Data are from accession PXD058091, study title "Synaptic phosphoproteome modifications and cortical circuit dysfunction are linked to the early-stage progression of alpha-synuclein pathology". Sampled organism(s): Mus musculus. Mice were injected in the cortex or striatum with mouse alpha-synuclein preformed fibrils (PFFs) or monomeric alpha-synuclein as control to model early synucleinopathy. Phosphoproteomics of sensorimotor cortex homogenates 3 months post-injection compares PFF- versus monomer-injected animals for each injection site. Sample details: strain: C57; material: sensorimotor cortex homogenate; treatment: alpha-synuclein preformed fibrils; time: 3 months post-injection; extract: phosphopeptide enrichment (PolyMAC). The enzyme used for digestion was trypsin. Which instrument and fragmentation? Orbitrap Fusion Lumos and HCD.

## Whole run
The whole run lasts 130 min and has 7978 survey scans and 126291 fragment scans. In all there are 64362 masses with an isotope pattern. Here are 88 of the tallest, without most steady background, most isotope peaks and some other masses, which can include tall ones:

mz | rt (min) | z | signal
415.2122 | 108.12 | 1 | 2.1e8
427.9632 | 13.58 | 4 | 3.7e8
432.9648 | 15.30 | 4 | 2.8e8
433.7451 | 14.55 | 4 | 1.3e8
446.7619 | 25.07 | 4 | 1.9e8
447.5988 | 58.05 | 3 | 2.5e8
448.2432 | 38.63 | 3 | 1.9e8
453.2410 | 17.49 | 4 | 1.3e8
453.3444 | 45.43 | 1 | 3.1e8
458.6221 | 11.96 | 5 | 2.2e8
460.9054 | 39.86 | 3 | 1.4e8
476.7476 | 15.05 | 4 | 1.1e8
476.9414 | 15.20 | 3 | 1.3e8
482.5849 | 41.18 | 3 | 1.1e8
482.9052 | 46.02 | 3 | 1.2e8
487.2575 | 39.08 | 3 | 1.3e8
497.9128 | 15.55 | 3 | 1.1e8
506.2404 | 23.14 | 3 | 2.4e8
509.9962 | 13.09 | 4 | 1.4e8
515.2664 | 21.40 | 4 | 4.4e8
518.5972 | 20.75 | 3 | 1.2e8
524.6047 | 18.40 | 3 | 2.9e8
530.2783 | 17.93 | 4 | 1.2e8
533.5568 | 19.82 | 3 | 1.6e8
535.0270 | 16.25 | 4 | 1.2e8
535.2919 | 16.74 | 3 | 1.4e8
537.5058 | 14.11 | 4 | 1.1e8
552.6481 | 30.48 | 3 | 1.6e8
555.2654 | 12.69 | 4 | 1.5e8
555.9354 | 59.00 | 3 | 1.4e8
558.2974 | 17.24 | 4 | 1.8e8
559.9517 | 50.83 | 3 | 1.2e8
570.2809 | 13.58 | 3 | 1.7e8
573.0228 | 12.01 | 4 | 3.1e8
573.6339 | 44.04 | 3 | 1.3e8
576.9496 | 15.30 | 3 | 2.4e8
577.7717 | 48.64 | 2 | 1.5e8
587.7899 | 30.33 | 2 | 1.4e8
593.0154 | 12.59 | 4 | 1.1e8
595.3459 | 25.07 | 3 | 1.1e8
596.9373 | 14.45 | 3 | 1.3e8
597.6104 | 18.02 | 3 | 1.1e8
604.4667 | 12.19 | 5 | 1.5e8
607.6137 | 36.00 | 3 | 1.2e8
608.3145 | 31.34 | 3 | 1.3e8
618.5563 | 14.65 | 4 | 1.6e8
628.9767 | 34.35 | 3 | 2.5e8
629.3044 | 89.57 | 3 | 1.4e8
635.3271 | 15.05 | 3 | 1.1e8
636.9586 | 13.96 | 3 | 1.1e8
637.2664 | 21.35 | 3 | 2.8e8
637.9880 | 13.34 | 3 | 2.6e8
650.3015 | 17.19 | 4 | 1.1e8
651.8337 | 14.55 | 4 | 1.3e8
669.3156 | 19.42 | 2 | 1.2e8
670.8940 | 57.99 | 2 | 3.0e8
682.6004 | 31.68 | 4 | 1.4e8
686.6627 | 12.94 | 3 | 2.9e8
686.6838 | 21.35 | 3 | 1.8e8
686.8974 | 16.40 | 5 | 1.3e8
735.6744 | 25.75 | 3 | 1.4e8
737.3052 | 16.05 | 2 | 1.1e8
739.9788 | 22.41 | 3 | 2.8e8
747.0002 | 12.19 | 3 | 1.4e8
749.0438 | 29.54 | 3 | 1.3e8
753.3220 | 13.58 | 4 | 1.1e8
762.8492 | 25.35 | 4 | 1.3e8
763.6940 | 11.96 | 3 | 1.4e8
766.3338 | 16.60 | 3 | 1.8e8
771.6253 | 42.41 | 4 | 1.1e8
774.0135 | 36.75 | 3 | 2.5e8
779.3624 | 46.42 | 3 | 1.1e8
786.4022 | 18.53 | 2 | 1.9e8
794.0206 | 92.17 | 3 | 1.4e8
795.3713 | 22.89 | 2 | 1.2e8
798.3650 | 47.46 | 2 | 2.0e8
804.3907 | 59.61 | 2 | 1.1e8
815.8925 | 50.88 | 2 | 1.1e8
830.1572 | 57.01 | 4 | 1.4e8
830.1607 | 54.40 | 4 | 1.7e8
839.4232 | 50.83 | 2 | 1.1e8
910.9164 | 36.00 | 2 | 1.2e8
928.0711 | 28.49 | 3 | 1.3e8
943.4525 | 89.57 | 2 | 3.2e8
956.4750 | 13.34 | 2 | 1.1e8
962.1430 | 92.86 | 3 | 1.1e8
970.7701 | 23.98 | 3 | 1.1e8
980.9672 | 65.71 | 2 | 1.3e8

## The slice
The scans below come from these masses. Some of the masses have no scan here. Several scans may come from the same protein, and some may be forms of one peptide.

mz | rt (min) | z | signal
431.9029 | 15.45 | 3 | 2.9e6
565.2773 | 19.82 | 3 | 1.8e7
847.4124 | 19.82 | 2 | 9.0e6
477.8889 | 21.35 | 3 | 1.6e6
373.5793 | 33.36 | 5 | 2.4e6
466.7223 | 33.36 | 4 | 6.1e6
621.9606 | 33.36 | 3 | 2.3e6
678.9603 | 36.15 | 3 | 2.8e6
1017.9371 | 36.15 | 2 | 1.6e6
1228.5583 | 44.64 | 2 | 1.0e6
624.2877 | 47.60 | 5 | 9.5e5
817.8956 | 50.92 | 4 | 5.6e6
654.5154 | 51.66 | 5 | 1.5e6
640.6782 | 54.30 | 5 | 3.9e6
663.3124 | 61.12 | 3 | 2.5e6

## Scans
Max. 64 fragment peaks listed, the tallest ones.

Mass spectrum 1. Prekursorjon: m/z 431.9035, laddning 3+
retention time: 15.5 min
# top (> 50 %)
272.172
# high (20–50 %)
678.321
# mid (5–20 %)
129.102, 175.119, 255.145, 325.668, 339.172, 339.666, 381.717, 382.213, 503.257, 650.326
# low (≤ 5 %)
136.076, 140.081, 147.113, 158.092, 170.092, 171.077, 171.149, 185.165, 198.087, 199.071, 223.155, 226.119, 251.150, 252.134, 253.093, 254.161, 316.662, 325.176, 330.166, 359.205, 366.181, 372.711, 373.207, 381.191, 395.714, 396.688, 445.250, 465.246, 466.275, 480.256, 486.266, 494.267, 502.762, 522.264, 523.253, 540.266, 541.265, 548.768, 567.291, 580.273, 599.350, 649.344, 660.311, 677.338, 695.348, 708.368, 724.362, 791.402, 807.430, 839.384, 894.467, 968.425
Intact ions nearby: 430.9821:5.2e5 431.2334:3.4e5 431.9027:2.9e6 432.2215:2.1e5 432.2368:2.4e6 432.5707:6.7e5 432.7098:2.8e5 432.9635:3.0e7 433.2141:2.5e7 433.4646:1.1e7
Sequence: QSVKDHIVDPR (0.90)
Protein: Neurofascin (Nfasc, Q810U3)
Annotation: [(272.172, "y2"), (678.321, "b6-NH3"), (175.119, "y1"), (339.666, "b6-NH3++"), (339.172, "b6-H2O++"), (503.257, "b9-NH3++"), (255.145, "y2-NH3"), (502.762, "b9-H2O++"), (541.265, "b5-NH3"), (395.714, "b7-H2O++"), (253.093, "int DH"), (254.161, "y2-H2O"), (198.087, "b2-H2O"), (677.338, "b6-H2O"), (465.246, "int DHIV"), (486.266, "y4"), (791.402, "b7-NH3"), (158.092, "y1-NH3"), (695.348, "b6"), (223.155, "int HI-CO"), (381.191, "int KDH"), (251.150, "int HI"), (480.256, "int VKDH"), (445.250, "b8-H2O++"), (599.350, "y5"), (199.071, "b2-NH3")]

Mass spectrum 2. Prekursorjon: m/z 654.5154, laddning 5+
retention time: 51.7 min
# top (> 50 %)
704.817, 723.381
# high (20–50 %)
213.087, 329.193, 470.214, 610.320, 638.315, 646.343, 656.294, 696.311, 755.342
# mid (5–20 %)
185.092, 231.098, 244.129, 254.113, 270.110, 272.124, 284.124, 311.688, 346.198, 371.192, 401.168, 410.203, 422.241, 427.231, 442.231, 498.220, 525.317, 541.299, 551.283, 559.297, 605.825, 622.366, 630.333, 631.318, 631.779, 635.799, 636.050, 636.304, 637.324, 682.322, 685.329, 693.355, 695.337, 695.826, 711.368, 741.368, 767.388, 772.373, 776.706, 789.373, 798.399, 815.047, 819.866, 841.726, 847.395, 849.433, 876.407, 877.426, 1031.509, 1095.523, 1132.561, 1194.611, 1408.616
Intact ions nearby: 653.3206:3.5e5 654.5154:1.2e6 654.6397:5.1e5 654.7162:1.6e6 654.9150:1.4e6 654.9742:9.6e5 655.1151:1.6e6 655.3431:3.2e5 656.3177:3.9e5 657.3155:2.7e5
Sequence: VPTTAASTPDAVDKYLETPGDENEHAHFQK (0.90)
Protein: a variant or close relative of Amyloid-beta precursor protein (App, P12023)
Annotation: [(704.817, "y12++"), (610.320, "b7-H2O"), (470.214, "y12+++"), (755.342, "y13++"), (656.294, "y11++"), (696.311, "y12-NH3++"), (847.395, "y22+++"), (442.231, "int PTTAA"), (541.299, "b6"), (422.241, "y3"), (1408.616, "y12"), (401.168, "int STPD"), (767.388, "y6"), (630.333, "y5"), (284.124, "int PDA"), (559.297, "y4"), (498.220, "int PDAVD"), (711.368, "b8-H2O"), (876.407, "y15++"), (815.047, "y21+++"), (371.192, "int PTTA"), (244.129, "int TAA"), (776.706, "y20+++"), (819.866, "y14++"), (270.110, "int PGD")]

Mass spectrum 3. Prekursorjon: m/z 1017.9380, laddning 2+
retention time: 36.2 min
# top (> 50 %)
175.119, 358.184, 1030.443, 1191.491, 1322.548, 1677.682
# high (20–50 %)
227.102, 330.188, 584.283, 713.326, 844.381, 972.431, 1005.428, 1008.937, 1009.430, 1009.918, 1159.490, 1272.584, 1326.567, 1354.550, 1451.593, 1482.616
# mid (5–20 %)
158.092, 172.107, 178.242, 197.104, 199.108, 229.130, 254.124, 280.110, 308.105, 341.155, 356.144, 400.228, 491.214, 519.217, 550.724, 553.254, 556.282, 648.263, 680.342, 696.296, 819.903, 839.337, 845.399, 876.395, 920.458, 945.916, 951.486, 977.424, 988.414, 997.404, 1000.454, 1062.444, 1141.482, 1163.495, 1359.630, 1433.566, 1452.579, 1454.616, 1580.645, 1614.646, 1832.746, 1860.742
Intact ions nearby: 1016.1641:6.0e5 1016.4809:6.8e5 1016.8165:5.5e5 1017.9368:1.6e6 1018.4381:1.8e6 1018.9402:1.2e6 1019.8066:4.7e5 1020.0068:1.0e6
Sequence: SGGRPEEYEGEYQC[+57.0215]FAR (0.99)
Protein: Neurofascin (Nfasc, Q810U3)
Annotation: [(1677.682, "y13"), (1030.443, "y8"), (358.184, "b4"), (1322.548, "y10"), (1191.491, "b11"), (175.119, "y1"), (1009.430, "p-NH3++"), (1005.428, "b9"), (1451.593, "y11"), (844.381, "y6"), (1159.490, "y9"), (227.102, "int PE"), (1354.550, "b12"), (584.283, "b6"), (713.326, "b7"), (330.188, "a4"), (1482.616, "b13"), (1326.567, "a12"), (1008.937, "p-H2O++"), (1454.616, "a13"), (1062.444, "b10"), (876.395, "b8"), (1163.495, "a11"), (839.337, "y13++"), (1580.645, "y12"), (988.414, "b9-NH3"), (341.155, "b4-NH3"), (356.144, "int PEE"), (229.130, "y2-NH3"), (1832.746, "a16"), (553.254, "y4"), (199.108, "int PE-CO"), (308.105, "int C[+57.0215]F"), (280.110, "int C[+57.0215]F-CO"), (158.092, "y1-NH3"), (945.916, "y15++"), (1860.742, "b16"), (1141.482, "y9-H2O"), (1433.566, "y11-H2O"), (696.296, "b7-NH3"), (556.282, "a6")]

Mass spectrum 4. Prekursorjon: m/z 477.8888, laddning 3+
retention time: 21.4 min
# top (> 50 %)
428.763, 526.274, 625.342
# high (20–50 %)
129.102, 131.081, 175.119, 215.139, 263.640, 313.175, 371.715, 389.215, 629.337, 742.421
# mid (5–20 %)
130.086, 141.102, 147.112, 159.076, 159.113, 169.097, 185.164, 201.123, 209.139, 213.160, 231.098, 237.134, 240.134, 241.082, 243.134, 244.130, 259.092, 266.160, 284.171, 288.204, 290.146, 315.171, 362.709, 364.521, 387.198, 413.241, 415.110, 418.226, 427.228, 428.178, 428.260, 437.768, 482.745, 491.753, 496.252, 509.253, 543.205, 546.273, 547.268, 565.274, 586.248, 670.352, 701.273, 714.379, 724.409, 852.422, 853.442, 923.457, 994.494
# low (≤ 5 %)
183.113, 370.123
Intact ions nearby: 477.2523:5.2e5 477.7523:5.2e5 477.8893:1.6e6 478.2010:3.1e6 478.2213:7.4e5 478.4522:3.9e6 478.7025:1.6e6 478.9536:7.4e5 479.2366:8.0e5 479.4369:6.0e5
Sequence: LEPAASSLS[+79.9663]PDHK (0.70) or LEPAAS[+79.9663]SLSPDHK (0.10) or LEPAASS[+79.9663]LSPDHK (0.10)
The doubt is over which residue is modified.
Protein: PALM2-AKAP2 fusion protein (Pakap, O54931)
Annotation, taking the likeliest candidate: [(129.102, "y1-H2O"), (215.139, "a2"), (923.457, "y9-H3PO4"), (243.134, "b2"), (284.171, "y2"), (852.422, "y8-H3PO4"), (147.112, "y1"), (496.252, "y4"), (546.273, "y11-H3PO4++"), (994.494, "y10-H3PO4"), (266.160, "y2-H2O"), (565.274, "y5-H3PO4"), (130.086, "y1-NH3")]

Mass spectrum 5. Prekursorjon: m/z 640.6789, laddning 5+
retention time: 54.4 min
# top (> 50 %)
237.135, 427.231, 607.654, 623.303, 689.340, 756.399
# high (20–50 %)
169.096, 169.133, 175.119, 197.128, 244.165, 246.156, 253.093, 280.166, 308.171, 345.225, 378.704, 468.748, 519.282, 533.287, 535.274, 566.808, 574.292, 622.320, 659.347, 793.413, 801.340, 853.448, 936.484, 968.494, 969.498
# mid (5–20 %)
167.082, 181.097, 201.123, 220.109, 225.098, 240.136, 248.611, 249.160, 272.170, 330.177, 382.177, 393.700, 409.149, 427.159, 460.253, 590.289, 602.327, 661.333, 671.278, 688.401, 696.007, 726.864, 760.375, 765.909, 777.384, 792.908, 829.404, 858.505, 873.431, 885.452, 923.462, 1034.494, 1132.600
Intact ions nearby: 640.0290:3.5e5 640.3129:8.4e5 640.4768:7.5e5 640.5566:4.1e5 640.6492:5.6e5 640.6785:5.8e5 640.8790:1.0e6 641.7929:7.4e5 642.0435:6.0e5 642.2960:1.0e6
Sequence: DHSSPFYS[+79.9663]PSHNGLLADHHESLDNDVAR via the M+2 peak (0.35) or DHSSPFY[+79.9663]SPSHN[+0.9840]GLLADHHESLDNDVAR via the M+1 peak (0.35) or DHSSPFYSPSHNGLLADHHES[+79.9663]LDNDVAR via the M+2 peak (0.10)
Protein: PALM2-AKAP2 fusion protein (Pakap, O54931), if the peptide is right
Annotation, taking the likeliest candidate: [(175.119, "y1"), (253.093, "b2"), (246.156, "y2"), (345.225, "y3"), (574.292, "y5"), (427.159, "b4"), (671.278, "b6"), (409.149, "b4-H2O"), (225.098, "a2"), (460.253, "y4")]

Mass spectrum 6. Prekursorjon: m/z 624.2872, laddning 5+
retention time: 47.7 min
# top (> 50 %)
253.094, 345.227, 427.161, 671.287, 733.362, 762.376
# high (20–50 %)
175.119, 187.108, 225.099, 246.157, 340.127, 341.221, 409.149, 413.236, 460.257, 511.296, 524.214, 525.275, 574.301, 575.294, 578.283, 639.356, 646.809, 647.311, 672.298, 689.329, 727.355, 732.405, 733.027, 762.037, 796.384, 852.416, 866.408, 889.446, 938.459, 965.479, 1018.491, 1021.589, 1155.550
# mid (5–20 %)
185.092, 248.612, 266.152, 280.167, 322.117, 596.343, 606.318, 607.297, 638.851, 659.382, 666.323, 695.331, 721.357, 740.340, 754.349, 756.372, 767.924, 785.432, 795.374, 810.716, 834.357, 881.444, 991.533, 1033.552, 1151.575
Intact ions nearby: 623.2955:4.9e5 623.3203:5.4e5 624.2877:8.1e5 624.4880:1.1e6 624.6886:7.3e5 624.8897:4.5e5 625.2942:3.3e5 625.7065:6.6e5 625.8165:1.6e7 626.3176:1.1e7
Sequence: DHSSPFYSPSHNGLLADHHESLDNDVAR (0.99)
Protein: PALM2-AKAP2 fusion protein (Pakap, O54931)
Annotation: [(671.287, "b6"), (733.362, "y20+++ M+1"), (427.161, "b4"), (253.094, "b2"), (345.227, "y3"), (762.376, "y21+++ M+1"), (409.149, "b4-H2O"), (672.298, "y6-NH3"), (246.157, "y2"), (574.301, "y5"), (1018.491, "y9"), (175.119, "y1"), (689.329, "y6"), (647.311, "y11++ M+1"), (524.214, "b5"), (460.257, "y4"), (733.027, "y20+++"), (646.809, "y11++"), (578.283, "y10++"), (796.384, "y14++"), (889.446, "y8"), (762.037, "y21+++"), (938.459, "y17++"), (340.127, "b3"), (225.099, "a2"), (1155.550, "y10"), (834.357, "b7"), (322.117, "b3-H2O"), (881.444, "y16++"), (185.092, "int SP")]

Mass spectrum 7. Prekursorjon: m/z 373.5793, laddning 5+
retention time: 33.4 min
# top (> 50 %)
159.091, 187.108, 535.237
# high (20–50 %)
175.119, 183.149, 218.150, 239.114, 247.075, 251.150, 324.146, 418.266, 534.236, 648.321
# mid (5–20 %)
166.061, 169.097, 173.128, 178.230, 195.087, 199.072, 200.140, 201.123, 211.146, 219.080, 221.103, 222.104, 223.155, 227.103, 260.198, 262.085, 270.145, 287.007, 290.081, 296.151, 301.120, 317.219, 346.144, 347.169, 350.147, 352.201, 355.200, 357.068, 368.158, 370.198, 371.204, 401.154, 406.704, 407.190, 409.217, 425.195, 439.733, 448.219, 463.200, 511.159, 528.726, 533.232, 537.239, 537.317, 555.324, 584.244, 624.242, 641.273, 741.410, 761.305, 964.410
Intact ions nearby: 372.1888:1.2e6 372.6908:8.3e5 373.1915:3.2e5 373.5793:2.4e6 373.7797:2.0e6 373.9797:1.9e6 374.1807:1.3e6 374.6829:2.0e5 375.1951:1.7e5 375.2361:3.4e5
Sequence: MDVC[+57.0215]ETHLHWHTVAK (0.99)
Protein: Amyloid-beta precursor protein (App, P12023)
Annotation: [(159.091, "immonium W"), (218.150, "y2"), (247.075, "b2"), (418.266, "y4"), (201.123, "y2-NH3"), (555.324, "y5"), (350.147, "int ETH-H2O"), (317.219, "y3"), (741.410, "y6"), (371.204, "y6++"), (200.140, "y2-H2O"), (346.144, "b3"), (409.217, "int HTVA"), (219.080, "a2"), (537.317, "y5-H2O"), (439.733, "y7++"), (425.195, "int WHT"), (368.158, "int ETH")]

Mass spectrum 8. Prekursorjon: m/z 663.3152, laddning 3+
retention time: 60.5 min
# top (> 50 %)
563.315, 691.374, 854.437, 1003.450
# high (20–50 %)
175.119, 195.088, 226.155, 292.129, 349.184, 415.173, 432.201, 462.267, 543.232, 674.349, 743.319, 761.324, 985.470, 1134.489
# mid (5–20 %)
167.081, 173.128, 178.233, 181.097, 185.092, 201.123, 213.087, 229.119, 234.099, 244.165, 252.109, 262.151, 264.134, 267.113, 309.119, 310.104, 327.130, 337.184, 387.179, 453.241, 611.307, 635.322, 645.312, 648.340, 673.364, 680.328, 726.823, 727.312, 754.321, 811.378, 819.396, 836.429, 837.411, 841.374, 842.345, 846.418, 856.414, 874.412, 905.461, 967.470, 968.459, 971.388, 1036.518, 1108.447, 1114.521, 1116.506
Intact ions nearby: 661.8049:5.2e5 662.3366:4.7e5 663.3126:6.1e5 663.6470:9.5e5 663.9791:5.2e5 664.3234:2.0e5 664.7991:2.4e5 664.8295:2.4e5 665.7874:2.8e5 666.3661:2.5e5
Sequence: KPS[+79.9663]PPSSLEMYQTLSSR (0.90) or KPSPPS[+79.9663]SLEMYQTLSSR (0.05)
The doubt is over which residue is modified.
Protein: Stromal interaction molecule 2 (Stim2, P83093)
Annotation, taking the likeliest candidate: [(563.315, "y5"), (691.374, "y6"), (854.437, "y7"), (1003.450, "b9"), (985.470, "y8"), (349.184, "y3"), (462.267, "y4"), (761.324, "b7"), (1134.489, "b10"), (175.119, "y1"), (674.349, "y6-NH3"), (292.129, "int YQ"), (226.155, "b2"), (743.319, "b7-H2O"), (874.412, "b8"), (673.364, "y6-H2O"), (201.123, "int SL"), (1114.521, "y9"), (262.151, "y2"), (836.429, "y7-H2O"), (185.092, "int PS"), (611.307, "int PPSSLE"), (968.459, "y8-NH3"), (1036.518, "b10-H3PO4"), (167.081, "int PS-H2O"), (967.470, "y8-H2O"), (264.134, "int YQ-CO"), (173.128, "int SL-CO"), (837.411, "y7-NH3"), (846.418, "a8"), (453.241, "b9-H3PO4++"), (337.184, "y6-H2O++"), (811.378, "b14-H2O++")]

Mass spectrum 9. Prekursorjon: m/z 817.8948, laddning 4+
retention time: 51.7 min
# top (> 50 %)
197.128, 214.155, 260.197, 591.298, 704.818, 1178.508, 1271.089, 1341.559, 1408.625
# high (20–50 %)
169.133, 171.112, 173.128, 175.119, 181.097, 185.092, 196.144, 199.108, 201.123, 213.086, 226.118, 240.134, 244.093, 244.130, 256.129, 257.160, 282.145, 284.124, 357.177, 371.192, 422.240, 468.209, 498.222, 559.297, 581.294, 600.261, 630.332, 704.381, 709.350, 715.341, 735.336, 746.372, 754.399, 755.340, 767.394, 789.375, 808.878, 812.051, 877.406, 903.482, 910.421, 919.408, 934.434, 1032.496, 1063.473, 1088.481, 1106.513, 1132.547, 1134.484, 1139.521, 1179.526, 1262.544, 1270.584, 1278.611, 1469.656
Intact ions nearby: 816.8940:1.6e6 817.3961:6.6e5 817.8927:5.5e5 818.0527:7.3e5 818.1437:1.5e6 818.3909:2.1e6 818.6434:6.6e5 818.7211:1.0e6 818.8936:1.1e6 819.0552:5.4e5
The same neutral mass as scan 2, at another charge and at about the same time. Recurring here: scan 2's y3, y4, y5, y6, y12, y12++ and y13++.
Sequence: VPTTAASTPDAVDKYLETPGDENEHAHFQK (0.90)
Protein: a variant or close relative of Amyloid-beta precursor protein (App, P12023)
Annotation: [(1408.625, "y12"), (197.128, "b2"), (704.818, "y12++"), (1271.089, "y22++ M+1"), (559.297, "y4"), (244.130, "int TAA"), (169.133, "a2"), (767.394, "y6"), (1270.584, "y22++"), (226.118, "int TAA-H2O"), (284.124, "int PDA"), (630.332, "y5"), (755.340, "y13++"), (256.129, "int TPG"), (357.177, "int ASTP"), (257.160, "y2-H2O"), (1139.521, "y9"), (498.222, "int PDAVD"), (422.240, "y3")]
Probable second peptide in the scan: QLENLEQQKYDDEDISEDIK [z=3] - y2 260.197, b3 371.192, y5 591.298, y6 704.381, y9 1063.473, y10 1178.508, y11 1341.559, y12 1469.656

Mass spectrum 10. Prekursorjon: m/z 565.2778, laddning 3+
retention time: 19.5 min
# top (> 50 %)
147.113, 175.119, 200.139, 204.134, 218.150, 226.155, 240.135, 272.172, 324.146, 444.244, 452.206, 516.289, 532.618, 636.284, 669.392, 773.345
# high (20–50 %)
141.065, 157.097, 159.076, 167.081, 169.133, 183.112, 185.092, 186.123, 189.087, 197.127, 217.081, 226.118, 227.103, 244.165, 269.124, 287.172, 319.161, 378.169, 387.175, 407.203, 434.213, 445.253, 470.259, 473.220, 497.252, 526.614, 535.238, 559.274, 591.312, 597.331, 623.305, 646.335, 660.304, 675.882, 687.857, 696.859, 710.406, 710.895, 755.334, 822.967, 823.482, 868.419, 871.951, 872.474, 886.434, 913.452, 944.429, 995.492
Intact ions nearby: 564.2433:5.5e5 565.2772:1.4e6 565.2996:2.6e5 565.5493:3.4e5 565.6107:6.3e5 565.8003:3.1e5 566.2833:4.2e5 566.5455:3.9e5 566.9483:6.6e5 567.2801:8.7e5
Sequence: GTQKS[+79.9663]IIIHTSEDGK (0.98)
Protein: Cannabinoid receptor 1 (Cnr1, P47746)
Annotation: [(204.134, "y2"), (636.284, "y6"), (532.618, "p-H3PO4+++"), (147.113, "y1"), (773.345, "y7"), (387.175, "y7++"), (591.312, "y11-H3PO4++"), (559.274, "p-H2O+++"), (378.169, "y7-H2O++"), (186.123, "y2-H2O"), (535.238, "y5"), (886.434, "y8"), (159.076, "b2"), (269.124, "b3-H2O"), (755.334, "y7-H2O"), (597.331, "b6-H3PO4"), (319.161, "y3"), (141.065, "b2-H2O"), (696.859, "b13-H3PO4++"), (868.419, "y8-H2O")]

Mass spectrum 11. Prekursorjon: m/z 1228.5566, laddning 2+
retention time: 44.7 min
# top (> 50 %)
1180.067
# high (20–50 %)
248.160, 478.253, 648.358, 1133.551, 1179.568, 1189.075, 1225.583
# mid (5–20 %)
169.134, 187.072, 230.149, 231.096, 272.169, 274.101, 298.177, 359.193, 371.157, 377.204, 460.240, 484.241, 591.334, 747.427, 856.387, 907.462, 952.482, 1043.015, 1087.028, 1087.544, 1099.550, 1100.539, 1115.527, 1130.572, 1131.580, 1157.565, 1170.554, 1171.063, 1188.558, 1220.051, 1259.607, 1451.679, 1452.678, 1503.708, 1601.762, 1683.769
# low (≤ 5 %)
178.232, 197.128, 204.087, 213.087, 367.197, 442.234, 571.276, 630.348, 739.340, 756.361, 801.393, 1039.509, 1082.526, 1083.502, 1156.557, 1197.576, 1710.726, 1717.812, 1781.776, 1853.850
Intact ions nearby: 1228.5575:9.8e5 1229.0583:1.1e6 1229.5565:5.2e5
Sequence: GESPVTADVSRGS[+79.9663]PEC[+57.0215]VGLTETK (0.98)
Protein: Stromal interaction molecule 2 (Stim2, P83093)
Annotation: [(1180.067, "p-H3PO4++ M+1"), (1179.568, "p-H3PO4++"), (1225.583, "b13-H3PO4"), (478.253, "y4"), (648.358, "y6"), (1133.551, "y10"), (248.160, "y2"), (359.193, "y3-H2O"), (1220.051, "p-NH3++"), (484.241, "int PVTAD"), (907.462, "y8"), (230.149, "y2-H2O"), (377.204, "y3"), (747.427, "y7"), (1099.550, "b11"), (1043.015, "y20-H3PO4++"), (1115.527, "y10-H2O"), (274.101, "b3"), (169.134, "int PV-CO"), (1452.678, "b15-H3PO4 M+1"), (460.240, "y4-H2O"), (1157.565, "b12 M+1"), (231.096, "int TE"), (371.157, "b4"), (1451.679, "b15-H3PO4"), (1259.607, "y12-H3PO4"), (187.072, "b2"), (591.334, "y5"), (298.177, "int PVT"), (571.276, "b6"), (197.128, "int PV"), (1156.557, "b12"), (213.087, "int TE-H2O"), (801.393, "y15-H3PO4++"), (630.348, "y6-H2O"), (1083.502, "y20-NH3++"), (1082.526, "b11-NH3")]

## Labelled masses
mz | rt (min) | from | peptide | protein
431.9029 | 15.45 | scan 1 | QSVKDHIVDPR | Nfasc
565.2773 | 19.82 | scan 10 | GTQKS[+79.9663]IIIHTSEDGK | Cnr1
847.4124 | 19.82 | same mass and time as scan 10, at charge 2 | GTQKS[+79.9663]IIIHTSEDGK | Cnr1
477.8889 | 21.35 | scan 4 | LEPAASSLS[+79.9663]PDHK (site uncertain) | Pakap
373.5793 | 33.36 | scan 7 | MDVC[+57.0215]ETHLHWHTVAK | App
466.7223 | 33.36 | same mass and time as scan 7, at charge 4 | MDVC[+57.0215]ETHLHWHTVAK | App
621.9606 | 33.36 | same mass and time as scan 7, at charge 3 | MDVC[+57.0215]ETHLHWHTVAK | App
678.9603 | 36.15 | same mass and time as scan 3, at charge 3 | SGGRPEEYEGEYQC[+57.0215]FAR | Nfasc
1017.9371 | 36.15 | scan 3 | SGGRPEEYEGEYQC[+57.0215]FAR | Nfasc
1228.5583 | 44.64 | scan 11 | GESPVTADVSRGS[+79.9663]PEC[+57.0215]VGLTETK | Stim2
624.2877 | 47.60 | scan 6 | DHSSPFYSPSHNGLLADHHESLDNDVAR | Pakap
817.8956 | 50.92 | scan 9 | VPTTAASTPDAVDKYLETPGDENEHAHFQK | a variant or close relative of App
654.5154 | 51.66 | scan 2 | VPTTAASTPDAVDKYLETPGDENEHAHFQK | a variant or close relative of App
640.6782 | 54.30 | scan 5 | DHSSPFYS[+79.9663]PSHNGLLADHHESLDNDVAR via the M+2 peak (only a guess) | Pakap, if the peptide is right
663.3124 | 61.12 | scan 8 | KPS[+79.9663]PPSSLEMYQTLSSR (site uncertain) | Stim2

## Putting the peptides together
- Scans 1 and 3: 2 peptides of Neurofascin (Nfasc, Q810U3). These scans cover residues 46-56 and 105-121 of its 1240 residues.
- Scans 2, 7 and 9: 2 peptides of Amyloid-beta precursor protein (App, P12023) or of its close relatives.
- Scans 4 and 6: 2 peptides of PALM2-AKAP2 fusion protein (Pakap, O54931). These scans cover residues 183-195 and 220-247 of its 1089 residues. Scan 5 may belong here too.
- Scans 8 and 11: 2 peptides of Stromal interaction molecule 2 (Stim2, P83093). These scans cover residues 607-623 and 638-660 of its 746 residues.